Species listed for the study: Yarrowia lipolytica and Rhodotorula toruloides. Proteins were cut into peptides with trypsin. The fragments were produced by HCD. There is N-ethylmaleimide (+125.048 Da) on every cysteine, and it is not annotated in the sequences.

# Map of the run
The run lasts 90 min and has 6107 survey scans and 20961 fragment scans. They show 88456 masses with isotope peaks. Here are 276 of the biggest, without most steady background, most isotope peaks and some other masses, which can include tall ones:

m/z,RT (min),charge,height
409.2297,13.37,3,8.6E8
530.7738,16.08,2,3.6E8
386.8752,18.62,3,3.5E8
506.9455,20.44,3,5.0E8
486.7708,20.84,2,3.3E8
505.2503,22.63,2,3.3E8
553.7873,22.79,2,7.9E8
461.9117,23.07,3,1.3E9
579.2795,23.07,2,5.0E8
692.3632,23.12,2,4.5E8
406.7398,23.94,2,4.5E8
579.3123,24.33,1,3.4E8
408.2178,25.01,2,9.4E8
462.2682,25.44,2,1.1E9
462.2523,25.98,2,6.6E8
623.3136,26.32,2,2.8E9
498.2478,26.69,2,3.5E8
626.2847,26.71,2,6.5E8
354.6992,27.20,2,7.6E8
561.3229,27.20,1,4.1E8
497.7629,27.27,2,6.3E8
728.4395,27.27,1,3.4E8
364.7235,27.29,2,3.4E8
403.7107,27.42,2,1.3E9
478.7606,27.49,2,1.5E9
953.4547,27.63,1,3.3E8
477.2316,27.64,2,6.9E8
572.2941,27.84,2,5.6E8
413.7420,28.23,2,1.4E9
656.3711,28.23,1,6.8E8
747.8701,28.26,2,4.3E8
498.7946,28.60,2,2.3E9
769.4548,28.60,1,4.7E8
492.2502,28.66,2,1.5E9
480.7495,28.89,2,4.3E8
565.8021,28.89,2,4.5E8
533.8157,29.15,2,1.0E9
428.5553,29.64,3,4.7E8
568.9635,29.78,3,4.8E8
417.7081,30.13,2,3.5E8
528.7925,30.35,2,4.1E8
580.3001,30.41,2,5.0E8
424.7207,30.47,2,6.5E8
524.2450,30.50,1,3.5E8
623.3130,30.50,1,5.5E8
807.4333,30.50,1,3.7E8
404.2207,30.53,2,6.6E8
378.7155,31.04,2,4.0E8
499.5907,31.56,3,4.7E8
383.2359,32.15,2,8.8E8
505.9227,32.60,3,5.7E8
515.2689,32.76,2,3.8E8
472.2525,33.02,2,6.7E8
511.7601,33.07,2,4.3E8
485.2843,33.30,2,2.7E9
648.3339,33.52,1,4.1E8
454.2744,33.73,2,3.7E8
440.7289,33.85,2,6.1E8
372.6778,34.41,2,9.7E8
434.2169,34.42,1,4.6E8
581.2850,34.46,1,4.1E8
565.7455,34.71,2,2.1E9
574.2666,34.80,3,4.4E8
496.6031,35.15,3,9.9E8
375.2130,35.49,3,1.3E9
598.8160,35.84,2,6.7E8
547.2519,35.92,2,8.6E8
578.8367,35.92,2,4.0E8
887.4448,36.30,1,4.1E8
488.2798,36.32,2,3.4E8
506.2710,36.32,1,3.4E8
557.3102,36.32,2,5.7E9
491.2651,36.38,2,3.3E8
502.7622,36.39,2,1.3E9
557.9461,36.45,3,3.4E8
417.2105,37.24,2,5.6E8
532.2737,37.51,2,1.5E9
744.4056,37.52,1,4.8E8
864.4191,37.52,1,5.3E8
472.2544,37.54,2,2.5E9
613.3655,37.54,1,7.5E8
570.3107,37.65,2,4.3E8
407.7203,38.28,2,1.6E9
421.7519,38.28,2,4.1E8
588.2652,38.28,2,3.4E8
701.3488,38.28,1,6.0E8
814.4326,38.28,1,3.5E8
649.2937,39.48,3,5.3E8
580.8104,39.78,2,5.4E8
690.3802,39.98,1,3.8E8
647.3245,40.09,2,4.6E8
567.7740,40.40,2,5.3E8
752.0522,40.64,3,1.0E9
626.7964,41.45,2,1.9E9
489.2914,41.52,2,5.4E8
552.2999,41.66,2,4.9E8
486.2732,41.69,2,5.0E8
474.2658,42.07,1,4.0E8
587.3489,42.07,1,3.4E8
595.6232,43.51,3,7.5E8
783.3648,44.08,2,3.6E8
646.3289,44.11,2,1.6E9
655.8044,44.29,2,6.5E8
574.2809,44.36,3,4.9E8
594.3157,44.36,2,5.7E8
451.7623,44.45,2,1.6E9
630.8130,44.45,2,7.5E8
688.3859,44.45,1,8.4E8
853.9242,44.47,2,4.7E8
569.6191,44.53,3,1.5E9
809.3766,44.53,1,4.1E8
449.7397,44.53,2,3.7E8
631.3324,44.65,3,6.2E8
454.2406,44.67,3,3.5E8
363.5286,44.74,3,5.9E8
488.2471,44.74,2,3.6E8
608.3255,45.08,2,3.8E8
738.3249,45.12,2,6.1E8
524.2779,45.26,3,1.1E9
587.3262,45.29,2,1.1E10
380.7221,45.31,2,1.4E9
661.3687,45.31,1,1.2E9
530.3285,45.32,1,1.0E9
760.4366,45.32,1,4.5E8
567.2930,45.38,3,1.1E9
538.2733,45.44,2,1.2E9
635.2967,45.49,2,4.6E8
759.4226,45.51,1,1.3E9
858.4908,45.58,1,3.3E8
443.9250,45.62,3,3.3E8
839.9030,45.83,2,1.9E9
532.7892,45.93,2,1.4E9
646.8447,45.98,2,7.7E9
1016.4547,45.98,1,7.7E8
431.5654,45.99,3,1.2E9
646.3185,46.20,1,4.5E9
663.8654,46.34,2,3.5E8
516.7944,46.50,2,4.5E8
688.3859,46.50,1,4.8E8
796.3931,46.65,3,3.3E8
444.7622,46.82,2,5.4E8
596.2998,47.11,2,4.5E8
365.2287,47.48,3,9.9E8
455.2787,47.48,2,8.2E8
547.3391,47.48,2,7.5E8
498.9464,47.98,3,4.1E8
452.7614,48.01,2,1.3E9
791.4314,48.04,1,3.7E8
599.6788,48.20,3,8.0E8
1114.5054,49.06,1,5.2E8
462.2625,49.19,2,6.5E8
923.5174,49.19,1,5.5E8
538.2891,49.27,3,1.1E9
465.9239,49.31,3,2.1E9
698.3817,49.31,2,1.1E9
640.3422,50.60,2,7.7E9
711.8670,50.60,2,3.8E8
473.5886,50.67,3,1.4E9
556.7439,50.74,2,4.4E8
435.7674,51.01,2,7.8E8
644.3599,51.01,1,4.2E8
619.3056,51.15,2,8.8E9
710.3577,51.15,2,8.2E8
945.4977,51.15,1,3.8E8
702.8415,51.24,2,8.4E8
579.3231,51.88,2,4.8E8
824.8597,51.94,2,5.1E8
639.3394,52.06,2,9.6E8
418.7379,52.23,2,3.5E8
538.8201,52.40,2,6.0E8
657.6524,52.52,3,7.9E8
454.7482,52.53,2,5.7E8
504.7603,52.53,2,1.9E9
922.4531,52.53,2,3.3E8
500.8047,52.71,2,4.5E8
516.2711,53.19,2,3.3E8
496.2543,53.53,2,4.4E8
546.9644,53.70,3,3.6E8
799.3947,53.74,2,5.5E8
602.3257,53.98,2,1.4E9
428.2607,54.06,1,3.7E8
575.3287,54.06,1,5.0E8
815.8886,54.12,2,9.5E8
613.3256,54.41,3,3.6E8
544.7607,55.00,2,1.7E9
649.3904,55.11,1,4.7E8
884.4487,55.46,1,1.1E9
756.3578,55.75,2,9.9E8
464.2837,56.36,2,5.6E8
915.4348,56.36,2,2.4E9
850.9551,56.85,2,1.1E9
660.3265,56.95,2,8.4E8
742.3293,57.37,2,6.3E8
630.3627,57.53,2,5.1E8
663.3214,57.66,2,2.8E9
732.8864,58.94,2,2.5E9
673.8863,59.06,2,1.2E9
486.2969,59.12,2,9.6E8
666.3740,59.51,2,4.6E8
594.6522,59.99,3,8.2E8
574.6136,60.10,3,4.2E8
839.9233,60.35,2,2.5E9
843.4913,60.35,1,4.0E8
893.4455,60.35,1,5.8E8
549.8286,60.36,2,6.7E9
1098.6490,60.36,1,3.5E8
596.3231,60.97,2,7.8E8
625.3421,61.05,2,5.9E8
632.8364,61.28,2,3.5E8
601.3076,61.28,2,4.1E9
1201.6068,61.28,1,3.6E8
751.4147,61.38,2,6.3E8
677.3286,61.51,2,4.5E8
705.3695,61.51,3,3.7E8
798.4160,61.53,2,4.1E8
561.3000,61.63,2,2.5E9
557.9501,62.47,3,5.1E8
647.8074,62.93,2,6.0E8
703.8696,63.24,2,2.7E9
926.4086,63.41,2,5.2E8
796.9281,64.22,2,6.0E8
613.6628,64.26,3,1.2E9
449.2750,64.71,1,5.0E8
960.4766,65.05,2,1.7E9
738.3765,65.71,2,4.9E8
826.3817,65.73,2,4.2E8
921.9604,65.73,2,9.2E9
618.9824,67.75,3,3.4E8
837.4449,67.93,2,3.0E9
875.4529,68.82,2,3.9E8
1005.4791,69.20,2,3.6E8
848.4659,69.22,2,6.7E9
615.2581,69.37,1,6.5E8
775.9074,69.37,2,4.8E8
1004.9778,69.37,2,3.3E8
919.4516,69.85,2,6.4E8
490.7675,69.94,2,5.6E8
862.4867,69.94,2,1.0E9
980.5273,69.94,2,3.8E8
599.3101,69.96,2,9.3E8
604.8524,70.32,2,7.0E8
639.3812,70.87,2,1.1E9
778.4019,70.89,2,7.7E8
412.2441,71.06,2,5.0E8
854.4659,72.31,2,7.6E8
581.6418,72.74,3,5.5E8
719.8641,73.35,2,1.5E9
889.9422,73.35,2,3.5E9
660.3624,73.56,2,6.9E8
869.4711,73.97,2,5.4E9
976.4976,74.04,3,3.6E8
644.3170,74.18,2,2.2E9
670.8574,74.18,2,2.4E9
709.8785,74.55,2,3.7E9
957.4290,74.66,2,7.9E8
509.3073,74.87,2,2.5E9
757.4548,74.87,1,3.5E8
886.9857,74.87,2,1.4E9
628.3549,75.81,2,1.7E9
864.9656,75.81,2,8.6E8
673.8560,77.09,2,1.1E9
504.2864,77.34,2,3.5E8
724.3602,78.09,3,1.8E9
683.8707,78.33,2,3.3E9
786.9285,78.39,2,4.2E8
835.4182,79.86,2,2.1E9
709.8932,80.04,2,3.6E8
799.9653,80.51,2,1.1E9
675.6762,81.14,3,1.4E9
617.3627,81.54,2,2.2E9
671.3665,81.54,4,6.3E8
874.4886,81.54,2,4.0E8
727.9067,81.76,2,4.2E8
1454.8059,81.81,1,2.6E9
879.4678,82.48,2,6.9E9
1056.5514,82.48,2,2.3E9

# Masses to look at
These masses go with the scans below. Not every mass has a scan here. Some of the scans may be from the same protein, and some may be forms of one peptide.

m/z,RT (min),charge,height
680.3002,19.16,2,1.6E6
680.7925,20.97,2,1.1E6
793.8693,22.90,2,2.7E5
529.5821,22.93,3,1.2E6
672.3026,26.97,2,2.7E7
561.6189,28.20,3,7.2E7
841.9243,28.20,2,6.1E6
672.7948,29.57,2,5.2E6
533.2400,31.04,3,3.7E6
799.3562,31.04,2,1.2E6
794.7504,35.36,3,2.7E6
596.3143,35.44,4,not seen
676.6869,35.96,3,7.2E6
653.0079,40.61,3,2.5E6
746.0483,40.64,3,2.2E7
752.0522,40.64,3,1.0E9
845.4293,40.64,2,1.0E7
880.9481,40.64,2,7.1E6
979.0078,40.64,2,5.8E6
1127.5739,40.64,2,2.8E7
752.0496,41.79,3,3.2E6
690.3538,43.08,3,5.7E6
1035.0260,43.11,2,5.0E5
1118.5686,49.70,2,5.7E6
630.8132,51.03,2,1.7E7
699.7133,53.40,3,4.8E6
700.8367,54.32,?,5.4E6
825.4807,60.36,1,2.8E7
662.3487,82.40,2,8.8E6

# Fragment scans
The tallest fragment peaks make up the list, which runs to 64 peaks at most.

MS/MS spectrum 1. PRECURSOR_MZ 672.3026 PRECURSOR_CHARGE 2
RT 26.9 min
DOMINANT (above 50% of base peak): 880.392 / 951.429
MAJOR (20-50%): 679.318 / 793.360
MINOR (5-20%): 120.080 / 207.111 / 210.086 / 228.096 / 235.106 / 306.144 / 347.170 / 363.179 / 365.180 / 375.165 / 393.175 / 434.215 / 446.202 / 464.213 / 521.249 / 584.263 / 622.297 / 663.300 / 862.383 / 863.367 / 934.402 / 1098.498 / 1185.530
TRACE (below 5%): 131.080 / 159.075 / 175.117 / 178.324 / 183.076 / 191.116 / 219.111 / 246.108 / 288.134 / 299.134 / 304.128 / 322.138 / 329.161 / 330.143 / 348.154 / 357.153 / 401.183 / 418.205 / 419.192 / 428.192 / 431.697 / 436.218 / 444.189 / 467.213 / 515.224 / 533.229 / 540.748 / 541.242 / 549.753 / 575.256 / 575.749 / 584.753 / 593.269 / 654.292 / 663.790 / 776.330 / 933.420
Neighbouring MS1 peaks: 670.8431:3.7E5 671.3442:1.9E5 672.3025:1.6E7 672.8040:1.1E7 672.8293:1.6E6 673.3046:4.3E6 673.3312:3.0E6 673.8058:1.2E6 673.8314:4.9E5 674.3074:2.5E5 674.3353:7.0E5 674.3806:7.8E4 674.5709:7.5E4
Explained peaks:
175.117: y1
363.179: y3
434.215: y4
521.249: y5
622.297: y6
679.318: y7
793.360: y8
880.392: y9
951.429: y10
1098.498: y11
549.753: y11(2+)
1185.530: y12
593.269: y12(2+)
159.075: b2
246.108: b3
393.175: b4
464.213: b5
776.330: y8-17
862.383: y9-18
863.367: y9-17
431.697: y9-18(2+)
933.420: y10-18
934.402: y10-17
467.213: y10-18(2+)
540.748: y11-18(2+)
541.242: y11-17(2+)
584.263: y12-18(2+)
584.753: y12-17(2+)
228.096: b3-18
375.165: b4-18
446.202: b5-18
533.229: b6-18
131.080: a2
365.180: a4
436.218: a5
663.300: precursor-18(2+)
663.790: precursor-17(2+)
191.116: internal-FA-28
207.111: internal-SF-28
219.111: internal-FA
235.106: internal-SF
288.134: internal-SFA-18
304.128: internal-SSF-18
306.144: internal-SFA
322.138: internal-SSF
330.143: internal-ASNG
120.080: imm(F)
Best hit: ASSFASNGTSAGMR
Assignment confidence: 0.99

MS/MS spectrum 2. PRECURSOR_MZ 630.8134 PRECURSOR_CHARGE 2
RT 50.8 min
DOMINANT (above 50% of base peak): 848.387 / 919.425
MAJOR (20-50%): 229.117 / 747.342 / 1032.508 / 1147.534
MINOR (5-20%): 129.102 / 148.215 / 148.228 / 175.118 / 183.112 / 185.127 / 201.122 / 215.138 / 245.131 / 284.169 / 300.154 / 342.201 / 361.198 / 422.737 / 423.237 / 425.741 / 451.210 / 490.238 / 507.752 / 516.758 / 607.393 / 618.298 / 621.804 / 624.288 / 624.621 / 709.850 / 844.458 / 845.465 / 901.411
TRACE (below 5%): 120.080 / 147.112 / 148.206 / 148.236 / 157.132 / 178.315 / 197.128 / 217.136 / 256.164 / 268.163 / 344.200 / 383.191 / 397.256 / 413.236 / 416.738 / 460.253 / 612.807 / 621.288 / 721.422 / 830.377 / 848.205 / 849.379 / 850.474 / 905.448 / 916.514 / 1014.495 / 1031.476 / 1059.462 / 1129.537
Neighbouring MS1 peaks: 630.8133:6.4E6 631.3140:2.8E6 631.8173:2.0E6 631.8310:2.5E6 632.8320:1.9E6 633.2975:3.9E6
Explained peaks:
175.118: y1
361.198: y2
490.238: y3
618.298: y4
747.342: y5
848.387: y6
919.425: y7
1032.508: y8
516.758: y8(2+)
1147.534: y9
229.117: b2
342.201: b3
413.236: b4
830.377: y6-18
901.411: y7-18
451.210: y7-18(2+)
1014.495: y8-18
507.752: y8-18(2+)
201.122: a2
621.804: precursor-18(2+)
157.132: internal-IA-28
185.127: internal-IA
300.154: internal-DIA
Best hit: IDIATEQEWR
Assignment confidence: 0.99

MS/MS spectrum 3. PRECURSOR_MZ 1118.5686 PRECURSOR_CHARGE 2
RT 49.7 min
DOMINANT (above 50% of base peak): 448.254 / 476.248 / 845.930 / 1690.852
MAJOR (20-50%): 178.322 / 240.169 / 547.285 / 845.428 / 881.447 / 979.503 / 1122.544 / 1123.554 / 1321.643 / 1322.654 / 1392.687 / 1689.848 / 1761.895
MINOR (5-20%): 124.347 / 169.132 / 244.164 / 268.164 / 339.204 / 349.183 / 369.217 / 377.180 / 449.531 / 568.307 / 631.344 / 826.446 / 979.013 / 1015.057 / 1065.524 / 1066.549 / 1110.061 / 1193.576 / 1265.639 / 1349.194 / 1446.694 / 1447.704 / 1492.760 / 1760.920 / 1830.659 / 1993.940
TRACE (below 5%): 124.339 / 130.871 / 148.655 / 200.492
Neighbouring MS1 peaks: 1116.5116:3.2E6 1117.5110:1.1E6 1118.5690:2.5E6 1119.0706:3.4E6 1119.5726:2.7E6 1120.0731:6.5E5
Explained peaks:
244.164: y2
631.344: y7
1065.524: y11
1122.544: y12
1193.576: y13
1321.643: y15
1392.687: y16
1689.848: y19
845.428: y19(2+)
1760.920: y20
979.013: y22(2+)
377.180: b4
476.248: b5
547.285: b6
369.217: y4-17
826.446: b9-18
881.447: b20-18(2+)
349.183: a4
448.254: a5
1110.061: precursor-17(2+)
268.164: internal-APV
339.204: internal-APVA
1123.554: y12+i
1322.654: y15+i
Best hit: (pyro)-EPAPVAPTVAGAAGPEAHSSAAAPK
Assignment confidence: 0.40

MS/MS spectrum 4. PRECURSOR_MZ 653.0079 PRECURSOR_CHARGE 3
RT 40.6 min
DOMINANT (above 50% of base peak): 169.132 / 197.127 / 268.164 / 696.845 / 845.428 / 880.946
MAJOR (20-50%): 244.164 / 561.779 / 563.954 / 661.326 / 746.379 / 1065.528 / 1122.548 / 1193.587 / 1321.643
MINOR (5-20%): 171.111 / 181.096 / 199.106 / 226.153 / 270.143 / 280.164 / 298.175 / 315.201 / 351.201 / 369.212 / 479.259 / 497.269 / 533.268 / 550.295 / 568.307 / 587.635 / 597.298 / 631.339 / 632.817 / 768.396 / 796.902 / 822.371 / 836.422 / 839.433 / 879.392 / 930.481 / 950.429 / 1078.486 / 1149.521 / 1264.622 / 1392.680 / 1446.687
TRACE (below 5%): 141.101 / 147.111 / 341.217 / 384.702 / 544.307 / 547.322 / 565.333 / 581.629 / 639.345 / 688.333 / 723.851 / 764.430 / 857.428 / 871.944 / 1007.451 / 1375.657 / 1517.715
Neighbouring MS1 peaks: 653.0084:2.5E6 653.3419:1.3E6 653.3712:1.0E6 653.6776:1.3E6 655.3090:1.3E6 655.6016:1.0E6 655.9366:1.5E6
Explained peaks:
147.111: y1
244.164: y2
315.201: y3
544.307: y6
631.339: y7
768.396: y8
384.702: y8(2+)
839.433: y9
1065.528: y11
533.268: y11(2+)
1122.548: y12
561.779: y12(2+)
1193.587: y13
597.298: y13(2+)
1264.622: y14
632.817: y14(2+)
1321.643: y15
661.326: y15(2+)
1392.680: y16
696.845: y16(2+)
746.379: y17(2+)
796.902: y18(2+)
845.428: y19(2+)
563.954: y19(3+)
880.946: y20(2+)
587.635: y20(3+)
930.481: y21(2+)
197.127: b2
268.164: b3
565.333: b6
764.430: b9
857.428: b20(2+)
226.153: y2-18
298.175: y3-17
369.212: y4-17
1375.657: y16-17
688.333: y16-17(2+)
836.422: y19-18(2+)
871.944: y20-18(2+)
547.322: b6-18
169.132: a2
171.111: internal-VA
181.096: internal-PT-18
199.106: internal-PT
270.143: internal-APT
497.269: internal-PTVAGA
Best hit: PVAPTVAGAAGPEAHSSAAAPK
Assignment confidence: 0.99

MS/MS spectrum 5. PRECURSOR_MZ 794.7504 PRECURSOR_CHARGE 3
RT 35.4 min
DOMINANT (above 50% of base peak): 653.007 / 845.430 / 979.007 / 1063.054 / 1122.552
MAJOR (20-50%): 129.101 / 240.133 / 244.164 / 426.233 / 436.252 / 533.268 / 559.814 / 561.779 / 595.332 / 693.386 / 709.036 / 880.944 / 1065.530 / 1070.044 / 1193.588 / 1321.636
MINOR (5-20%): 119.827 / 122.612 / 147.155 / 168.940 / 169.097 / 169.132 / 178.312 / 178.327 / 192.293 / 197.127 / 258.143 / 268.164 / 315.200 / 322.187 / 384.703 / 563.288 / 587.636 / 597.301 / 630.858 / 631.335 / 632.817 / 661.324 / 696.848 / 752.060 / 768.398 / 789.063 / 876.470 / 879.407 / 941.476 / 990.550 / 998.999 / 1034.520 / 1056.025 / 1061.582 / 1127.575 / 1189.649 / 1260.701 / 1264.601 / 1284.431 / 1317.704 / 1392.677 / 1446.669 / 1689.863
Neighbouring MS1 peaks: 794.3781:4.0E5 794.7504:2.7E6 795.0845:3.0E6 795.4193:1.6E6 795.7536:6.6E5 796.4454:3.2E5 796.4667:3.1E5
Against scan 4, this peptide measures about 425.23 Da heavier. Recurring here: scan 4's y13(2+), y14(2+), y15, y15(2+), y16, y16(2+), y19(2+) and y20(2+). Moved by the same mass, divided by the ion's charge: that scan's b3 to 693.386 (b7 here), b6 to 990.550 (b10 here), b9 to 1189.649 (b13 here), b20(2+) to 1070.044 (b24(2+) here), y14 to 1689.863 (y19 here).
Explained peaks:
244.164: y2
315.200: y3
631.335: y7
768.398: y8
384.703: y8(2+)
1065.530: y11
533.268: y11(2+)
1122.552: y12
561.779: y12(2+)
1193.588: y13
597.301: y13(2+)
632.817: y14(2+)
1321.636: y15
661.324: y15(2+)
1392.677: y16
696.848: y16(2+)
1689.863: y19
845.430: y19(2+)
880.944: y20(2+)
979.007: y22(2+)
1063.054: y24(2+)
709.036: y24(3+)
1127.575: y25(2+)
258.143: b2
426.233: b4
693.386: b7
990.550: b10
1061.582: b11
559.814: b12(2+)
1189.649: b13
595.332: b13(2+)
1260.701: b14
630.858: b14(2+)
1317.704: b15
876.470: b19(2+)
998.999: b22(2+)
1034.520: b23(2+)
1070.044: b24(2+)
129.101: y1-18
240.133: b2-18
169.097: b3-18(2+)
789.063: precursor-17(3+)
169.132: internal-PV-28
197.127: internal-PV
268.164: internal-APV
436.252: internal-PAPVA
Best hit: KEPAPVAPTVAGAAGPEAHSSAAAPK
Assignment confidence: 0.99

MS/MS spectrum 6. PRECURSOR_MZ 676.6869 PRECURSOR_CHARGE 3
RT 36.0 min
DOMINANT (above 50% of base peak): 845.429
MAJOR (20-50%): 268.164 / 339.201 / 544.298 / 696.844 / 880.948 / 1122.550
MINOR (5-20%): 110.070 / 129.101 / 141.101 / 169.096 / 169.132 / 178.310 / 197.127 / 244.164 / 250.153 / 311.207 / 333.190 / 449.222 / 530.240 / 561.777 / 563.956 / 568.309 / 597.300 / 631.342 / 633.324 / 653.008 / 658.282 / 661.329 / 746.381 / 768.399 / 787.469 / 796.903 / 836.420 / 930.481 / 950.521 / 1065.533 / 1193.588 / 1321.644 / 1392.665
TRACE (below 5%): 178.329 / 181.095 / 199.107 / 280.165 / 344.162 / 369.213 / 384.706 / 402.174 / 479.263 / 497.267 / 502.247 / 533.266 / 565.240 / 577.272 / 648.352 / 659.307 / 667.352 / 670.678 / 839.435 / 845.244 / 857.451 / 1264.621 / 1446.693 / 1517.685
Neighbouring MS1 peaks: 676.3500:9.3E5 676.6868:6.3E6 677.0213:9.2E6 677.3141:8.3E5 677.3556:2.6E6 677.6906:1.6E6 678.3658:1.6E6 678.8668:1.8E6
Compared with scan 4, the neutral mass is about 71.04 Da heavier. Recurring here: scan 4's y15(2+), y16, y16(2+), y17(2+), y18(2+), y19(2+), y20(2+) and y21(2+). Shifted by that mass: that scan's b2 to 268.164 (b3 here), b3 to 339.201 (b4 here).
Explained peaks:
244.164: y2
631.342: y7
768.399: y8
384.706: y8(2+)
839.435: y9
1065.533: y11
533.266: y11(2+)
1122.550: y12
561.777: y12(2+)
1193.588: y13
597.300: y13(2+)
1264.621: y14
1321.644: y15
661.329: y15(2+)
1392.665: y16
696.844: y16(2+)
746.381: y17(2+)
796.903: y18(2+)
845.429: y19(2+)
880.948: y20(2+)
930.481: y21(2+)
653.008: y22(3+)
169.096: b2
268.164: b3
339.201: b4
129.101: y1-18
369.213: y4-17
836.420: y19-18(2+)
250.153: b3-18
141.101: a2
311.207: a4
670.678: precursor-18(3+)
169.132: internal-PV-28
181.095: internal-PT-18
197.127: internal-PV
199.107: internal-PT
497.267: internal-PTVAGA
110.070: imm(H)
Best hit: APVAPTVAGAAGPEAHSSAAAPK
Assignment confidence: 0.99

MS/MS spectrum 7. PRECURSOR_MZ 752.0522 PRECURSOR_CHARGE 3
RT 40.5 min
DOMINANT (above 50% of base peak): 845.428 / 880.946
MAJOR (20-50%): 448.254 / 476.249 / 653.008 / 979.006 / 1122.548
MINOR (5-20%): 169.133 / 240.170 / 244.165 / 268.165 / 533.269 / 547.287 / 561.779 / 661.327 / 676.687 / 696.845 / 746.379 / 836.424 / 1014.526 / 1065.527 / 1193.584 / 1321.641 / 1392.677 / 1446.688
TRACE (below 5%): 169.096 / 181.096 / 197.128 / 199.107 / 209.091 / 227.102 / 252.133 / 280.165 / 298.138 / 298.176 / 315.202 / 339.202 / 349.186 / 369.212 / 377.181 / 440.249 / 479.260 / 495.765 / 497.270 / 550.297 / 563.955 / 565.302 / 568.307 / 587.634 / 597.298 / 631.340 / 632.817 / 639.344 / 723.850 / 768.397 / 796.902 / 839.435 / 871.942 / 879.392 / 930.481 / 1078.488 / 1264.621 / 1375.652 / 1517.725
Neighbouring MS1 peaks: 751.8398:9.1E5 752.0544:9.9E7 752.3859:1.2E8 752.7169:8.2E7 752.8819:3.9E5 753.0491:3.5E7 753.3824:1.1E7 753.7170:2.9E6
Compared with scan 5, the neutral mass is about 128.09 Da lighter. Recurring here: that scan's y14(2+), y15, y15(2+), y16, y16(2+), y19(2+), y20(2+) and y22(2+). Moved by the same mass: scan 5's b4 to 298.138 (b3 here), b7 to 565.302 (b6 here).
Explained peaks:
244.165: y2
315.202: y3
631.340: y7
768.397: y8
839.435: y9
1065.527: y11
533.269: y11(2+)
1122.548: y12
561.779: y12(2+)
1193.584: y13
597.298: y13(2+)
1264.621: y14
632.817: y14(2+)
1321.641: y15
661.327: y15(2+)
1392.677: y16
696.845: y16(2+)
746.379: y17(2+)
796.902: y18(2+)
845.428: y19(2+)
880.946: y20(2+)
930.481: y21(2+)
979.006: y22(2+)
653.008: y22(3+)
1014.526: y23(2+)
676.687: y23(3+)
227.102: b2
298.138: b3
565.302: b6
298.176: y3-17
369.212: y4-17
440.249: y5-17
1375.652: y16-17
836.424: y19-18(2+)
871.942: y20-18(2+)
209.091: b2-18
377.181: b4-18
476.249: b5-18
547.287: b6-18
199.107: a2
169.096: internal-PA
169.133: internal-PV-28
197.128: internal-PV
268.165: internal-APV
339.202: internal-APVA
497.270: internal-PTVAGA
Best hit: EPAPVAPTVAGAAGPEAHSSAAAPK
Assignment confidence: 0.99

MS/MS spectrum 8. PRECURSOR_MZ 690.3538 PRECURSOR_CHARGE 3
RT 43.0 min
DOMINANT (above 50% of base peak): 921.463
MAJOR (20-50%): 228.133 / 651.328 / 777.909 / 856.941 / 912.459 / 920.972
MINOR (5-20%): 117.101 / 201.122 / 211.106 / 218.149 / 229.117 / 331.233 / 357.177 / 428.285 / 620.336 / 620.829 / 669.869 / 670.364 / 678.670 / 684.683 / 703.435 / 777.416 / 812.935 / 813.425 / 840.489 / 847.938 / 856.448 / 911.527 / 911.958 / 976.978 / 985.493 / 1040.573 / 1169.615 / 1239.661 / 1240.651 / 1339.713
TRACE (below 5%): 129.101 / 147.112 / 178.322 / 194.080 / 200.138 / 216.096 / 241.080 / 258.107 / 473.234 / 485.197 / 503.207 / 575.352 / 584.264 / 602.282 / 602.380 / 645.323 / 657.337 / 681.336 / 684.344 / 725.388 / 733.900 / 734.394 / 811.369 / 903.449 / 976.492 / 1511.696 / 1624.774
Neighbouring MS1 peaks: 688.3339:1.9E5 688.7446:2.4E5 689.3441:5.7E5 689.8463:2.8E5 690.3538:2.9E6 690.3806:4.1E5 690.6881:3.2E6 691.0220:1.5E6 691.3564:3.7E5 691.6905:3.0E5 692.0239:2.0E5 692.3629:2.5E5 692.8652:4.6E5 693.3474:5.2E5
Explained peaks:
147.112: y1
218.149: y2
331.233: y3
602.380: y6
703.435: y7
840.489: y8
911.527: y9
1040.573: y10
1169.615: y11
1240.651: y12
620.829: y12(2+)
1339.713: y13
670.364: y13(2+)
734.394: y14(2+)
777.909: y15(2+)
813.425: y16(2+)
856.941: y17(2+)
921.463: y18(2+)
985.493: y19(2+)
228.133: b2
357.177: b3
602.282: b6
129.101: y1-18
201.122: y2-17
725.388: y14-18(2+)
847.938: y17-18(2+)
912.459: y18-18(2+)
976.492: y19-18(2+)
976.978: y19-17(2+)
211.106: b2-17
584.264: b6-18
811.369: b16-18(2+)
200.138: a2
684.344: precursor-18(3+)
684.683: precursor-17(3+)
216.096: internal-SQ
258.107: internal-QE
Best hit: VQESASQVAQ(deam)EAHTTAVIAK
Assignment confidence: 0.99

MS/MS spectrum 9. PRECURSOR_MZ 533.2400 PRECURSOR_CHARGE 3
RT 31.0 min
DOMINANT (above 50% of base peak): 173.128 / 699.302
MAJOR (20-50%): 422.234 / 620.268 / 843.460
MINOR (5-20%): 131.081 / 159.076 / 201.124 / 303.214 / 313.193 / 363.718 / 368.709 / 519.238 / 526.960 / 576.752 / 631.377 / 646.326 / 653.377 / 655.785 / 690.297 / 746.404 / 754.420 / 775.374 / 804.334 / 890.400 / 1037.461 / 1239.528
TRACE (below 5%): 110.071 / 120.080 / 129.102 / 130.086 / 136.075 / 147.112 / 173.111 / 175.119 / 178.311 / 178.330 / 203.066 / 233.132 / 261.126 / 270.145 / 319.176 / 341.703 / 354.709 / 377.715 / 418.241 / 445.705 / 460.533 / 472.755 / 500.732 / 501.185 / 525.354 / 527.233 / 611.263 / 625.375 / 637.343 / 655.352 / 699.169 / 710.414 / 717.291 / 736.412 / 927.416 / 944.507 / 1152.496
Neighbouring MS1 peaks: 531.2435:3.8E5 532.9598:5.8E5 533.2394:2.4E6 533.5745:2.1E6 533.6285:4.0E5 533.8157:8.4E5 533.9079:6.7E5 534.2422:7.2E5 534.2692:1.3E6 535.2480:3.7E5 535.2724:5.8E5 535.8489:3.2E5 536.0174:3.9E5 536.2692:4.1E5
Explained peaks:
147.112: y1
303.214: y2
418.241: y3
646.326: y5
775.374: y6
890.400: y7
445.705: y7(2+)
1037.461: y8
519.238: y8(2+)
1152.496: y9
576.752: y9(2+)
1239.528: y10
620.268: y10(2+)
655.785: y11(2+)
699.302: y12(2+)
201.124: b2
129.102: y1-18
130.086: y1-17
611.263: y10-18(2+)
270.145: b3-18
173.128: a2
527.233: precursor-18(3+)
131.081: internal-SA-28
159.076: internal-SA
203.066: internal-SD
120.080: imm(F)
Best hit: SLSASDFDENNDRK
Assignment confidence: 0.99

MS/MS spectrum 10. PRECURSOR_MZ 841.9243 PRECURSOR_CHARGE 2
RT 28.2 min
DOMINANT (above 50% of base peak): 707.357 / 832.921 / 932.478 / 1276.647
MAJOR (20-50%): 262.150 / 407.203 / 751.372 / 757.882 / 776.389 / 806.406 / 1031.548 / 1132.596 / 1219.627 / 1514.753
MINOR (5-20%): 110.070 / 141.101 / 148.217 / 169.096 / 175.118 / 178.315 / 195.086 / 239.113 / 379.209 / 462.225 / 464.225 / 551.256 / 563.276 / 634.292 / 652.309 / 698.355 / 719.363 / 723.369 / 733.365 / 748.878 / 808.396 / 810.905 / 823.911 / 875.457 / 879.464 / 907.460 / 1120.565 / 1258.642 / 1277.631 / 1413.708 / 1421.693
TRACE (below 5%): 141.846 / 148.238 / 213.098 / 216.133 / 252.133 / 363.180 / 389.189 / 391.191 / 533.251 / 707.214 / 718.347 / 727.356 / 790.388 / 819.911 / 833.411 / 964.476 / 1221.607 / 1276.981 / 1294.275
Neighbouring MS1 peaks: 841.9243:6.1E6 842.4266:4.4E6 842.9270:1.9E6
Explained peaks:
175.118: y1
262.150: y2
391.191: y3
462.225: y4
563.276: y5
719.363: y7
776.389: y8
875.457: y9
932.478: y10
1031.548: y11
1132.596: y12
1219.627: y13
1276.647: y14
1413.708: y15
707.357: y15(2+)
1514.753: y16
757.882: y16(2+)
806.406: y17(2+)
169.096: b2
407.203: b4
464.225: b5
551.256: b6
652.309: b7
751.372: b8
808.396: b9
907.460: b10
964.476: b11
1120.565: b13
1221.607: b14
1421.693: b16
1258.642: y14-18
698.355: y15-18(2+)
748.878: y16-18(2+)
252.133: b3-18
389.189: b4-18
533.251: b6-18
634.292: b7-18
733.365: b8-18
790.388: b9-18
141.101: a2
379.209: a4
879.464: a10
832.921: precursor-18(2+)
833.411: precursor-17(2+)
195.086: internal-HG
239.113: internal-TH
110.070: imm(H)
Best hit: APTHGSTVGVGGVTAESR
Assignment confidence: 0.99

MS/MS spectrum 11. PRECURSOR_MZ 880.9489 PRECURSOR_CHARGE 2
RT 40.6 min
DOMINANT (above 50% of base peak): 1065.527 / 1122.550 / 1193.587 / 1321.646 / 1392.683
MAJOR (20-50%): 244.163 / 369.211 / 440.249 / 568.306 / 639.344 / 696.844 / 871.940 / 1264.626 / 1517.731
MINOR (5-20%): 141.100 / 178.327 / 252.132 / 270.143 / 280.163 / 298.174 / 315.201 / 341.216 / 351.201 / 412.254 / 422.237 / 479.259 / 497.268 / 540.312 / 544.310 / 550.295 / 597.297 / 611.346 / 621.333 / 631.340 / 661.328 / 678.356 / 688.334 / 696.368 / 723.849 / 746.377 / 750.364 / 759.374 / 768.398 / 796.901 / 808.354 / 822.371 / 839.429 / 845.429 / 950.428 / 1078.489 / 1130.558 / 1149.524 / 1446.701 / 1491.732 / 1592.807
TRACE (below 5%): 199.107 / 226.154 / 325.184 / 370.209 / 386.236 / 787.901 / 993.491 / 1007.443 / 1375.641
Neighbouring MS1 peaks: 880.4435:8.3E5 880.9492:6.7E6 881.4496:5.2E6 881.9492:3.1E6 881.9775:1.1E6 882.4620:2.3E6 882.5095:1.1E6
Against scan 4, the neutral mass is about 196.12 Da lighter. The two peak together, so the shorter may have broken off the longer in the ion source. Recurring here: scan 4's y14, y15, y15(2+), y16, y16(2+), y17(2+), y18(2+) and y19(2+). Shifted by that mass, divided by the ion's charge: scan 4's b6 to 369.211 (b4 here), b9 to 568.306 (b7 here), b20(2+) to 759.374 (b18(2+) here).
Explained peaks:
244.163: y2
315.201: y3
386.236: y4
544.310: y6
631.340: y7
768.398: y8
839.429: y9
1065.527: y11
1122.550: y12
1193.587: y13
597.297: y13(2+)
1264.626: y14
1321.646: y15
661.328: y15(2+)
1392.683: y16
696.844: y16(2+)
1491.732: y17
746.377: y17(2+)
1592.807: y18
796.901: y18(2+)
845.429: y19(2+)
270.143: b3
369.211: b4
440.249: b5
497.268: b6
568.306: b7
639.344: b8
696.368: b9
993.491: b12
1130.558: b13
1375.641: b16
688.334: b16(2+)
1446.701: b17
723.849: b17(2+)
1517.731: b18
759.374: b18(2+)
226.154: y2-18
298.174: y3-17
787.901: y18-18(2+)
252.132: b3-18
351.201: b4-18
422.237: b5-18
479.259: b6-18
550.295: b7-18
621.333: b8-18
678.356: b9-18
750.364: b18-18(2+)
141.100: a2
341.216: a4
412.254: a5
540.312: a7
611.346: a8
871.940: precursor-18(2+)
199.107: internal-PT
Best hit: APTVAGAAGPEAHSSAAAPK
Assignment confidence: 0.99

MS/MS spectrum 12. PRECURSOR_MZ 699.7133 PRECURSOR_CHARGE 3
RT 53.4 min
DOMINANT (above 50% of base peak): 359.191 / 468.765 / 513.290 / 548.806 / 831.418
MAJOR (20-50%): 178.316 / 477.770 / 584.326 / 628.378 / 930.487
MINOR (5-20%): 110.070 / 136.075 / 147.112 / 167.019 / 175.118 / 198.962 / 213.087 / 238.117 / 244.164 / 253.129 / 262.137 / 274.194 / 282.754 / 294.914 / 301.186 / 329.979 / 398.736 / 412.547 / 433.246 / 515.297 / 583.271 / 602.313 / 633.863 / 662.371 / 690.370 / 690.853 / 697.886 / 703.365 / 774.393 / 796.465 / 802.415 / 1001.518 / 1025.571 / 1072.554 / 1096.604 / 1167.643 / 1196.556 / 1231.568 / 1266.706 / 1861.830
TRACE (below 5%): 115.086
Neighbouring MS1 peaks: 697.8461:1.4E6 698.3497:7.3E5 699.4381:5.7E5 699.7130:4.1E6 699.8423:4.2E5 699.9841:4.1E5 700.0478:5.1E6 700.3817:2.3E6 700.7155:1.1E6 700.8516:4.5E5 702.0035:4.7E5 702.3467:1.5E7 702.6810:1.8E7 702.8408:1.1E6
Explained peaks:
147.112: y1
262.137: y2
359.191: y3
602.313: y6
703.365: y7
774.393: y8
831.418: y9
930.487: y10
1001.518: y11
1072.554: y12
515.297: b5
628.378: b6
796.465: b8
398.736: b8(2+)
477.770: b10(2+)
1025.571: b11
513.290: b11(2+)
1096.604: b12
548.806: b12(2+)
1167.643: b13
584.326: b13(2+)
1266.706: b14
633.863: b14(2+)
662.371: b15(2+)
697.886: b16(2+)
433.246: b9-18(2+)
468.765: b10-18(2+)
213.087: internal-PD
Best hit: RASTVLPASAAAAVGATSGVPDK
Assignment confidence: 0.99

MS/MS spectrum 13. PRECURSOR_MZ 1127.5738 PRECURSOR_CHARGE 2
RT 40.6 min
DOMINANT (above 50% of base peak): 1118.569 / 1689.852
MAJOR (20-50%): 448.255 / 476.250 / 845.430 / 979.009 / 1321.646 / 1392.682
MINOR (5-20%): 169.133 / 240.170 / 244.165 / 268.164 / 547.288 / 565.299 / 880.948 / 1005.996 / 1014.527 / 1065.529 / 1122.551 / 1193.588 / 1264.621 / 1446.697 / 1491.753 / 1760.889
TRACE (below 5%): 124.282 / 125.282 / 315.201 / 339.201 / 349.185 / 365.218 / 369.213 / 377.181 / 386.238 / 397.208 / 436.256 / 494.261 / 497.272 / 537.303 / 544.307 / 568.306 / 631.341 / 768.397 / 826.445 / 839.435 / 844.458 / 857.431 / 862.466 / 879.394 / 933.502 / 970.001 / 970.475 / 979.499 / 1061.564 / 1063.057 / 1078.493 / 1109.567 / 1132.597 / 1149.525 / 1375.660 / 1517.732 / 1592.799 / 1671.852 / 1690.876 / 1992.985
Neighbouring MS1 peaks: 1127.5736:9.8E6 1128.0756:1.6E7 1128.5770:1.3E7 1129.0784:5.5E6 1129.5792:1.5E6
Same neutral mass as scan 7, in a different charge state and at about the same time. Recurring here: that scan's y13, y14, y15, y16, y19(2+), y20(2+), y22(2+) and y23(2+).
Explained peaks:
244.165: y2
315.201: y3
386.238: y4
544.307: y6
631.341: y7
768.397: y8
839.435: y9
1065.529: y11
1122.551: y12
1193.588: y13
1264.621: y14
1321.646: y15
1392.682: y16
1491.753: y17
1592.799: y18
1689.852: y19
845.430: y19(2+)
1760.889: y20
880.948: y20(2+)
979.009: y22(2+)
1014.527: y23(2+)
1063.057: y24(2+)
494.261: b5
565.299: b6
862.466: b9
933.502: b10
1061.564: b12
1132.597: b13
970.475: b22(2+)
1005.996: b23(2+)
369.213: y4-17
1375.660: y16-17
1671.852: y19-18
970.001: y22-18(2+)
377.181: b4-18
476.250: b5-18
547.288: b6-18
844.458: b9-18
1992.985: b23-18
537.303: a6
1118.569: precursor-18(2+)
268.164: internal-APV
339.201: internal-APVA
365.218: internal-PAPV
436.256: internal-PAPVA
497.272: internal-PTVAGA
Best hit: EPAPVAPTVAGAAGPEAHSSAAAPK
Assignment confidence: 0.99

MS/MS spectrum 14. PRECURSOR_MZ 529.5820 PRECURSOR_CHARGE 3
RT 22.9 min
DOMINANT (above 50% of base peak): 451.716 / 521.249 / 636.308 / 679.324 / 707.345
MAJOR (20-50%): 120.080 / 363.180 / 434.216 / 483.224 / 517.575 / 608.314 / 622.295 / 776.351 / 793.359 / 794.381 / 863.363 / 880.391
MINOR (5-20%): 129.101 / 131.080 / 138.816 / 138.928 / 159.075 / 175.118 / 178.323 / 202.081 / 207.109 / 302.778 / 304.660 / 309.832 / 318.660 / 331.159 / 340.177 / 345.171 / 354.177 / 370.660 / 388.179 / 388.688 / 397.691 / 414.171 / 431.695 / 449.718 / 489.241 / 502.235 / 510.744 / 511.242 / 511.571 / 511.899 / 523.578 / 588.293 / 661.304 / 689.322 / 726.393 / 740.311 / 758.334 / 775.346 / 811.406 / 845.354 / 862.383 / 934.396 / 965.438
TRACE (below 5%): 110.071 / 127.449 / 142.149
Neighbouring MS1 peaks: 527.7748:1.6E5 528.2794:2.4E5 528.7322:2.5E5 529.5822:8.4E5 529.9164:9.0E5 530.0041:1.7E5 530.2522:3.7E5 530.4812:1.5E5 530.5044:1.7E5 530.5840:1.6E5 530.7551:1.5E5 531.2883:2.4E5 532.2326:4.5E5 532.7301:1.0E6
Compared with scan 1, this peptide measures about 243.13 Da heavier. Shared peaks include that scan's y1, y3, y4, y5, y6, y7, y8 and y9. Shifted by that mass: scan 1's b3 to 489.241 (b5 here), b4 to 636.308 (b6 here), b5 to 707.345 (b7 here).
Explained peaks:
175.118: y1
363.180: y3
434.216: y4
521.249: y5
622.295: y6
679.324: y7
793.359: y8
880.391: y9
489.241: b5
636.308: b6
318.660: b6(2+)
707.345: b7
354.177: b7(2+)
794.381: b8
397.691: b8(2+)
965.438: b10
483.224: b10(2+)
661.304: y7-18
331.159: y7-18(2+)
775.346: y8-18
388.179: y8-18(2+)
862.383: y9-18
863.363: y9-17
431.695: y9-18(2+)
934.396: y10-17
345.171: b7-18(2+)
388.688: b8-18(2+)
608.314: a6
523.578: precursor-18(3+)
131.080: internal-AS-28
159.075: internal-AS
202.081: internal-SN
120.080: imm(F)
Best hit: SRASSFASNGTSAGMR
Assignment confidence: 0.99

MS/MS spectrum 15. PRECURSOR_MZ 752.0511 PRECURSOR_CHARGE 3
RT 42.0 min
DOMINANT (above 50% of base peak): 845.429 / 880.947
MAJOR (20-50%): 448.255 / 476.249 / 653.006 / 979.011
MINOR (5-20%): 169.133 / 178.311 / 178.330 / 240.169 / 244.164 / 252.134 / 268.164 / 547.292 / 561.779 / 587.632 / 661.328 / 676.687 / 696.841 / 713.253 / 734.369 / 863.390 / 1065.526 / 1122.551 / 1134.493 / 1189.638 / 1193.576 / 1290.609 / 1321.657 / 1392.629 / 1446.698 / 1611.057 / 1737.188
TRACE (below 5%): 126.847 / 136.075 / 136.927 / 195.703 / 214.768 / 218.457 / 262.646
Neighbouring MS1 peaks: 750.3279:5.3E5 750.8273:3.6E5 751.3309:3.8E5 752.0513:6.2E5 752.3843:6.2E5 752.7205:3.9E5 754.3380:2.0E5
Same neutral mass as scan 13, in a different charge state. The peaks in common include that scan's y2, y11, y12, y13, y15, y19(2+), y20(2+) and y22(2+).
Explained peaks:
244.164: y2
1065.526: y11
1122.551: y12
561.779: y12(2+)
1193.576: y13
1321.657: y15
661.328: y15(2+)
696.841: y16(2+)
845.429: y19(2+)
880.947: y20(2+)
979.011: y22(2+)
653.006: y22(3+)
676.687: y23(3+)
476.249: b5-18
547.292: b6-18
268.164: internal-APV
Best hit: EPAPVAPTVAGAAGPEAHSSAAAPK
Assignment confidence: 0.90

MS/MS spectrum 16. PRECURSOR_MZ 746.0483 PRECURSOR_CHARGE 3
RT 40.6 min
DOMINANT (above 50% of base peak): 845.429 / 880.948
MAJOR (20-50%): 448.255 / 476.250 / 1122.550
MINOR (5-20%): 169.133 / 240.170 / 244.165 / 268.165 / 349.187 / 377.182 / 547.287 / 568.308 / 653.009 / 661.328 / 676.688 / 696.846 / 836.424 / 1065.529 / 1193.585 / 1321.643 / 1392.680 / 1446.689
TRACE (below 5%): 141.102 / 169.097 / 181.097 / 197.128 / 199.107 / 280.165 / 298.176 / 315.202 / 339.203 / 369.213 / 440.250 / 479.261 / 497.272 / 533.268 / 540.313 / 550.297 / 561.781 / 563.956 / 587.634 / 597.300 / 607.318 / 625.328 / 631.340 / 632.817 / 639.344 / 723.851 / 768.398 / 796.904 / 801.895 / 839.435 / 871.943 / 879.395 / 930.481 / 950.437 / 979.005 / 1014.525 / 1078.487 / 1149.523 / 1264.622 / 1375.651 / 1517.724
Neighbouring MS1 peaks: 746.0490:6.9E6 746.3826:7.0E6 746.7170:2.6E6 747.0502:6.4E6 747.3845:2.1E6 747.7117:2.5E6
Compared with scan 15, this peptide measures about 18.01 Da lighter. The peaks in common include that scan's y15, y15(2+), y16(2+), y19(2+), y20(2+), y22(2+), y22(3+) and y23(3+).
Explained peaks:
244.165: y2
315.202: y3
631.340: y7
768.398: y8
839.435: y9
1065.529: y11
533.268: y11(2+)
1122.550: y12
561.781: y12(2+)
1193.585: y13
597.300: y13(2+)
1264.622: y14
632.817: y14(2+)
1321.643: y15
661.328: y15(2+)
1392.680: y16
696.846: y16(2+)
796.904: y18(2+)
845.429: y19(2+)
880.948: y20(2+)
930.481: y21(2+)
979.005: y22(2+)
653.009: y22(3+)
1014.525: y23(2+)
676.688: y23(3+)
377.182: b4
476.250: b5
547.287: b6
298.176: y3-17
369.213: y4-17
440.250: y5-17
1375.651: y16-17
836.424: y19-18(2+)
871.943: y20-18(2+)
181.097: a2
349.187: a4
448.255: a5
141.102: internal-PA-28
169.097: internal-PA
169.133: internal-PV-28
197.128: internal-PV
199.107: internal-PT
268.165: internal-APV
339.203: internal-APVA
497.272: internal-PTVAGA
Best hit: (pyro)-EPAPVAPTVAGAAGPEAHSSAAAPK
Assignment confidence: 0.75

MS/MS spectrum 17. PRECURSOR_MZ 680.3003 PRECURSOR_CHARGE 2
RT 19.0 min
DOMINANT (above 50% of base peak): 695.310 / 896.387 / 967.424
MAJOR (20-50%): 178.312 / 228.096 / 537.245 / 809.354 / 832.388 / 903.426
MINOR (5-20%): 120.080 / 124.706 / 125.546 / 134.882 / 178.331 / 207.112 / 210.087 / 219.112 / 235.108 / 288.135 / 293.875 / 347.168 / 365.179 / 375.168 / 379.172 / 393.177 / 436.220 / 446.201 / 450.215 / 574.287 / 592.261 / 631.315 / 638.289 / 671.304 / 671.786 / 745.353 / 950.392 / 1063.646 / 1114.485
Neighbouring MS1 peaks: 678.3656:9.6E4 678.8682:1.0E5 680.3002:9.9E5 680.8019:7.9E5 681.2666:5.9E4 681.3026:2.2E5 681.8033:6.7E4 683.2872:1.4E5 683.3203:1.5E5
Against scan 1, this peptide measures about 16.00 Da heavier. The peaks in common include scan 1's b4. Moved by the same mass: scan 1's y3 to 379.172, y4 to 450.215, y5 to 537.245, y6 to 638.289, y7 to 695.310.
Explained peaks:
379.172: y3
450.215: y4
537.245: y5
638.289: y6
695.310: y7
809.354: y8
896.387: y9
967.424: y10
1114.485: y11
393.177: b4
631.315: y7-64
745.353: y8-64
832.388: y9-64
903.426: y10-64
950.392: y10-17
592.261: y12-18(2+)
228.096: b3-18
375.168: b4-18
446.201: b5-18
365.179: a4
671.304: precursor-18(2+)
671.786: precursor-17(2+)
207.112: internal-SF-28
219.112: internal-FA
235.108: internal-SF
120.080: imm(F)
Best hit: ASSFASNGTSAGM(ox)R
Assignment confidence: 0.99

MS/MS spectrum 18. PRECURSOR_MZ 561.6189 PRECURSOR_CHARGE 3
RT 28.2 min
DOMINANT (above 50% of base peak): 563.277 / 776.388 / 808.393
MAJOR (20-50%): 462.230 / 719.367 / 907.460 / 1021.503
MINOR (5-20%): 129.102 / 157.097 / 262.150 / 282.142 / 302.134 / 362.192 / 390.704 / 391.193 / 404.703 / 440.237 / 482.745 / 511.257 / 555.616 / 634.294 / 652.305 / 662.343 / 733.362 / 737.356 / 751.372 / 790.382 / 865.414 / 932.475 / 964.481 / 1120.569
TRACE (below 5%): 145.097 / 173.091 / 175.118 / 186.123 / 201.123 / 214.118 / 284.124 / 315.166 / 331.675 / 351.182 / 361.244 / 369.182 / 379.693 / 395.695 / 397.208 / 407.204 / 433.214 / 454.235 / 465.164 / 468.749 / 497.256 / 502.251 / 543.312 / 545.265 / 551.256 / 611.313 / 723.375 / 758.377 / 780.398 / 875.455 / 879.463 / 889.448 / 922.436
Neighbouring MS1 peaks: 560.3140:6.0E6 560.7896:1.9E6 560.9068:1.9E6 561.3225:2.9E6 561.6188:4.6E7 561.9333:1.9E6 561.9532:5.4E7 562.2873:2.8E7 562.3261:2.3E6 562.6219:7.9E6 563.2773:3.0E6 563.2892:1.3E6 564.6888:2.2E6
Same neutral mass as scan 10, in a different charge state and at about the same time. The peaks in common include scan 10's y2, y3, y4, y5, y7, y8, y9 and y10.
Explained peaks:
175.118: y1
262.150: y2
391.193: y3
462.230: y4
563.277: y5
282.142: y5(2+)
662.343: y6
331.675: y6(2+)
719.367: y7
776.388: y8
875.455: y9
932.475: y10
407.204: b4
551.256: b6
652.305: b7
751.372: b8
808.393: b9
404.703: b9(2+)
907.460: b10
454.235: b10(2+)
964.481: b11
482.745: b11(2+)
1021.503: b12
511.257: b12(2+)
1120.569: b13
611.313: b14(2+)
545.265: y5-18
351.182: y7-18(2+)
758.377: y8-18
379.693: y8-18(2+)
634.294: b7-18
733.362: b8-18
790.382: b9-18
395.695: b9-18(2+)
889.448: b10-18
502.251: b12-18(2+)
723.375: a8
780.398: a9
879.463: a10
555.616: precursor-18(3+)
129.102: internal-VG-28
145.097: internal-TA-28
157.097: internal-VG
173.091: internal-TA
201.123: internal-TV
214.118: internal-GVG
284.124: internal-TAE-18
302.134: internal-TAE
315.166: internal-GGVT
Best hit: APTHGSTVGVGGVTAESR
Assignment confidence: 0.99

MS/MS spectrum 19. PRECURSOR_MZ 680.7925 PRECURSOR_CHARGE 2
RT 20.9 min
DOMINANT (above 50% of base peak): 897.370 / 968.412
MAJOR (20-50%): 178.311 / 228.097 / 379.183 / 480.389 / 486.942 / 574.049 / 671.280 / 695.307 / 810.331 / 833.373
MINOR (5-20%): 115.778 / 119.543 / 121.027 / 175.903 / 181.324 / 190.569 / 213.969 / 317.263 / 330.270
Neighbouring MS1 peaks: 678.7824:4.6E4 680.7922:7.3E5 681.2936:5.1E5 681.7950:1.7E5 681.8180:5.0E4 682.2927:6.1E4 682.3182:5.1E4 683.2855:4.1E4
Relative to scan 17, the neutral mass is about 0.98 Da heavier. Recurring here: that scan's y7. Shifted by that mass: that scan's y8 to 810.331, y9 to 897.370, y10 to 968.412.
Explained peaks:
379.183: y3
695.307: y7
810.331: y8
897.370: y9
968.412: y10
833.373: y9-64
228.097: b3-18
Best hit: ASSFASN(deam)GTSAGM(ox)R
Assignment confidence: 0.90

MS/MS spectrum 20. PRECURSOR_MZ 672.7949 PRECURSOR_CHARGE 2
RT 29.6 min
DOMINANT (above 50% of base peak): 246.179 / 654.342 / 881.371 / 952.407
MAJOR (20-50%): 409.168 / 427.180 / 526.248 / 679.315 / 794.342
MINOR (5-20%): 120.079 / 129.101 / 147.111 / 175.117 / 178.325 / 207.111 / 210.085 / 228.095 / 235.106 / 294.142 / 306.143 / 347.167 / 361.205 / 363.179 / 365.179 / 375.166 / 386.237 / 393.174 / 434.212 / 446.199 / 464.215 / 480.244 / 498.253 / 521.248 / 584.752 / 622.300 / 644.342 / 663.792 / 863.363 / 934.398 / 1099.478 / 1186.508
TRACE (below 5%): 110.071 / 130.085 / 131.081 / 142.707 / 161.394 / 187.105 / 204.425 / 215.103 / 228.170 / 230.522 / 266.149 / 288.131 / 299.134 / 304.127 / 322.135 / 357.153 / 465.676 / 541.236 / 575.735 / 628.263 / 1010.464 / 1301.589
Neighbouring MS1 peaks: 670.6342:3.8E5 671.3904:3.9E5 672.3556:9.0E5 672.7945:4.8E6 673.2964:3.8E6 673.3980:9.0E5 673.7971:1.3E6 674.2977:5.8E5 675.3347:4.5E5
Against scan 1, the neutral mass is about 0.98 Da heavier. Recurring here: that scan's b4, b5, y1, y3, y4, y5, y6 and y7. Moved by the same mass: that scan's y8 to 794.342, y9 to 881.371, y10 to 952.407, y11 to 1099.478, y12 to 1186.508.
Explained peaks:
175.117: y1
363.179: y3
434.212: y4
521.248: y5
622.300: y6
679.315: y7
794.342: y8
881.371: y9
952.407: y10
1099.478: y11
1186.508: y12
393.174: b4
464.215: b5
863.363: y9-18
934.398: y10-18
541.236: y11-18(2+)
584.752: y12-18(2+)
628.263: y13-18(2+)
228.095: b3-18
375.166: b4-18
446.199: b5-18
131.081: a2
365.179: a4
663.792: precursor-18(2+)
207.111: internal-SF-28
235.106: internal-SF
288.131: internal-SFA-18
304.127: internal-SSF-18
306.143: internal-SFA
322.135: internal-SSF
120.079: imm(F)
Best hit: ASSFASN(deam)GTSAGMR
Assignment confidence: 0.99

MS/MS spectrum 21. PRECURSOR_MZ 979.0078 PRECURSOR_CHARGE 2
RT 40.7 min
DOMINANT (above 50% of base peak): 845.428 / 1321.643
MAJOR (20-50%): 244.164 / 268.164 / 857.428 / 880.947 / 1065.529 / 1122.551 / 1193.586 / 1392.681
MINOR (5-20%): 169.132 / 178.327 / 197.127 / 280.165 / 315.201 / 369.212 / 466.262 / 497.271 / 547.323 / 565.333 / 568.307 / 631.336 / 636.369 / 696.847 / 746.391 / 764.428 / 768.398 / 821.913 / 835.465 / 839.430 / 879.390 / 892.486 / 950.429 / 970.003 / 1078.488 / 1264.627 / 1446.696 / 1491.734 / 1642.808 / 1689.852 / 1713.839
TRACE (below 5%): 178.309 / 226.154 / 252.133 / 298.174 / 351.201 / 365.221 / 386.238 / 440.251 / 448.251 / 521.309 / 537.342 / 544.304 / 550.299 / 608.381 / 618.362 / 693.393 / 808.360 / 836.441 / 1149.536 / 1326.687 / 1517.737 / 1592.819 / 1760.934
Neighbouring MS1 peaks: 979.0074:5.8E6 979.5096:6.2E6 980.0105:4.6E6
Same neutral mass as scan 4, in a different charge state and at about the same time. Recurring here: that scan's y12, y13, y14, y15, y16, y16(2+), y19(2+) and y20(2+).
Explained peaks:
244.164: y2
315.201: y3
386.238: y4
544.304: y6
631.336: y7
768.398: y8
839.430: y9
1065.529: y11
1122.551: y12
1193.586: y13
1264.627: y14
1321.643: y15
1392.681: y16
696.847: y16(2+)
1491.734: y17
1689.852: y19
845.428: y19(2+)
880.947: y20(2+)
197.127: b2
268.164: b3
365.221: b4
466.262: b5
565.333: b6
636.369: b7
693.393: b8
764.428: b9
835.465: b10
892.486: b11
1326.687: b15
1642.808: b19
821.913: b19(2+)
1713.839: b20
857.428: b20(2+)
226.154: y2-18
298.174: y3-17
369.212: y4-17
440.251: y5-17
448.251: b5-18
547.323: b6-18
618.362: b7-18
169.132: a2
537.342: a6
970.003: precursor-18(2+)
497.271: internal-PTVAGA
Best hit: PVAPTVAGAAGPEAHSSAAAPK
Assignment confidence: 0.99

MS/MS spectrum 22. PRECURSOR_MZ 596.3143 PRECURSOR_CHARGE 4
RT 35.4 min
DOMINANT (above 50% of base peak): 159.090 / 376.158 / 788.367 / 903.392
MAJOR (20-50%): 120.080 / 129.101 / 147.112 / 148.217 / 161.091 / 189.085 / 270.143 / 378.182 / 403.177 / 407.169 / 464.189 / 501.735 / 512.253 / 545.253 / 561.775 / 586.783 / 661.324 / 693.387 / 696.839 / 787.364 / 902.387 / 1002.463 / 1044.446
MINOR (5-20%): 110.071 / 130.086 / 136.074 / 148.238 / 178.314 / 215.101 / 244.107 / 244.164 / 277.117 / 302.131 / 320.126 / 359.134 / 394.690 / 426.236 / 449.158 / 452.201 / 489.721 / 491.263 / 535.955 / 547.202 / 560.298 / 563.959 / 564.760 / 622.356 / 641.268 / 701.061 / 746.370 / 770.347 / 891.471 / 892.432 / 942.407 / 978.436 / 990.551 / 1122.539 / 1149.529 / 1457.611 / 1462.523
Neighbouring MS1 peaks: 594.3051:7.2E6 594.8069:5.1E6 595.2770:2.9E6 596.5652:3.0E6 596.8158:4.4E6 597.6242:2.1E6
Same neutral mass as scan 5, at another charge and at about the same time. Recurring here: scan 5's b4, b7, b10, y2, y12, y12(2+), y15(2+) and y16(2+).
Explained peaks:
147.112: y1
244.164: y2
1122.539: y12
561.775: y12(2+)
661.324: y15(2+)
696.839: y16(2+)
746.370: y17(2+)
563.959: y19(3+)
426.236: b4
622.356: b6
693.387: b7
891.471: b9
990.551: b10
129.101: y1-18
130.086: y1-17
110.071: imm(H)
Best hit: KEPAPVAPTVAGAAGPEAHSSAAAPK
Assignment confidence: 0.90

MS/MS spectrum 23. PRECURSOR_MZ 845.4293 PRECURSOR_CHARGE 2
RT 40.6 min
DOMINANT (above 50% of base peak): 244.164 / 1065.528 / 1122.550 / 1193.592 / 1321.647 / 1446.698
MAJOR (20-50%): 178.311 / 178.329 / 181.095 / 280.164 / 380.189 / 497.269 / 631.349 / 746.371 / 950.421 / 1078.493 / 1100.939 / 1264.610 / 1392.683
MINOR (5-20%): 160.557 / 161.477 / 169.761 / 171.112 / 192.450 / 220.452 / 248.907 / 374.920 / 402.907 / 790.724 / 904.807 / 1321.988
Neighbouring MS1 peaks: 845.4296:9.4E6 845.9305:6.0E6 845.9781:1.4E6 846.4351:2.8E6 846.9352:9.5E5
Relative to scan 11, this peptide measures about 71.04 Da lighter. The two peak together, so the shorter may have broken off the longer in the ion source. The peaks in common include scan 11's y7, y11, y12, y13, y14, y15, y16 and y17(2+). Shifted by that mass: scan 11's b7 to 497.269 (b6 here), b18 to 1446.698 (b17 here).
Explained peaks:
244.164: y2
631.349: y7
1065.528: y11
1122.550: y12
1193.592: y13
1264.610: y14
1321.647: y15
1392.683: y16
746.371: y17(2+)
497.269: b6
1446.698: b17
181.095: b2-18
280.164: b3-18
171.112: a2
Best hit: PTVAGAAGPEAHSSAAAPK
Assignment confidence: 0.99

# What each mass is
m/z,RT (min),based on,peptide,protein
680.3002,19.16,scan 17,ASSFASNGTSAGM(ox)R,Uncharacterized protein (A0A2T0A656)
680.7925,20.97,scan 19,ASSFASN(deam)GTSAGM(ox)R,Uncharacterized protein (A0A2T0A656)
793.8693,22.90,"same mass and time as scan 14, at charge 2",SRASSFASNGTSAGMR,Uncharacterized protein (A0A2T0A656)
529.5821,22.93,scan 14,SRASSFASNGTSAGMR,Uncharacterized protein (A0A2T0A656)
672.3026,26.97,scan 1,ASSFASNGTSAGMR,Uncharacterized protein (A0A2T0A656)
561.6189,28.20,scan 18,APTHGSTVGVGGVTAESR,Uncharacterized protein (A0A2T0A656)
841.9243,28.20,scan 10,APTHGSTVGVGGVTAESR,Uncharacterized protein (A0A2T0A656)
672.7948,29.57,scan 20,ASSFASN(deam)GTSAGMR,Uncharacterized protein (A0A2T0A656)
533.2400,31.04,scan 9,SLSASDFDENNDRK,ubiquitinyl hydrolase 1 (A0A0K3CHG9)
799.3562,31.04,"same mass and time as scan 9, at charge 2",SLSASDFDENNDRK,ubiquitinyl hydrolase 1 (A0A0K3CHG9)
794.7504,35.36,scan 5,KEPAPVAPTVAGAAGPEAHSSAAAPK,FGENESH: predicted gene_6.421 protein (A0A0K3CFA6)
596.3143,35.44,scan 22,KEPAPVAPTVAGAAGPEAHSSAAAPK,FGENESH: predicted gene_6.421 protein (A0A0K3CFA6)
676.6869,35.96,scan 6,APVAPTVAGAAGPEAHSSAAAPK,FGENESH: predicted gene_6.421 protein (A0A0K3CFA6)
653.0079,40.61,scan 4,PVAPTVAGAAGPEAHSSAAAPK,FGENESH: predicted gene_6.421 protein (A0A0K3CFA6)
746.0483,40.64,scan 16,(pyro)-EPAPVAPTVAGAAGPEAHSSAAAPK (uncertain),"FGENESH: predicted gene_6.421 protein (A0A0K3CFA6), if the peptide is right"
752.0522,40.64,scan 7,EPAPVAPTVAGAAGPEAHSSAAAPK,FGENESH: predicted gene_6.421 protein (A0A0K3CFA6)
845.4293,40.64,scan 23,PTVAGAAGPEAHSSAAAPK,FGENESH: predicted gene_6.421 protein (A0A0K3CFA6)
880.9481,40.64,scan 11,APTVAGAAGPEAHSSAAAPK,FGENESH: predicted gene_6.421 protein (A0A0K3CFA6)
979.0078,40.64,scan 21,PVAPTVAGAAGPEAHSSAAAPK,FGENESH: predicted gene_6.421 protein (A0A0K3CFA6)
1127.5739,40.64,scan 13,EPAPVAPTVAGAAGPEAHSSAAAPK,FGENESH: predicted gene_6.421 protein (A0A0K3CFA6)
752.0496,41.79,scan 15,EPAPVAPTVAGAAGPEAHSSAAAPK,FGENESH: predicted gene_6.421 protein (A0A0K3CFA6)
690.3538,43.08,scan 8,VQESASQVAQ(deam)EAHTTAVIAK,FGENESH: predicted gene_6.421 protein (A0A0K3CFA6)
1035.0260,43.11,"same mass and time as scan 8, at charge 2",VQESASQVAQ(deam)EAHTTAVIAK,FGENESH: predicted gene_6.421 protein (A0A0K3CFA6)
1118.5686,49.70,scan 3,(pyro)-EPAPVAPTVAGAAGPEAHSSAAAPK (only a guess),"FGENESH: predicted gene_6.421 protein (A0A0K3CFA6), if the peptide is right"
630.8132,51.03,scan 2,IDIATEQEWR,ubiquitinyl hydrolase 1 (A0A0K3CHG9)
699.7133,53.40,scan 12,RASTVLPASAAAAVGATSGVPDK,FGENESH: predicted gene_6.421 protein (A0A0K3CFA6)
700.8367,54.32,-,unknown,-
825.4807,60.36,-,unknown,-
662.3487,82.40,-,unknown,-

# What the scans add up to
- Scans 1, 10, 14, 17, 18, 19 and 20: 3 peptides of Uncharacterized protein (AAT19DRAFT_16250, A0A2T0A656). These scans cover residues 75-92 and 736-751 of its 851 residues.
- Scans 2 and 9: 2 peptides of ubiquitinyl hydrolase 1 (FGENESH: predicted gene_7.201, A0A0K3CHG9). These scans cover residues 984-993 and 1043-1056 of its 1279 residues.
- Scans 4, 5, 6, 7, 8, 11, 12, 13, 15, 21, 22 and 23: 8 peptides of FGENESH: predicted gene_6.421 protein (FGENESH: predicted gene_6.421, A0A0K3CFA6). These scans cover residues 402-421, 443-468 and 626-648 of its 910 residues. Scans 3 and 16 may belong here too.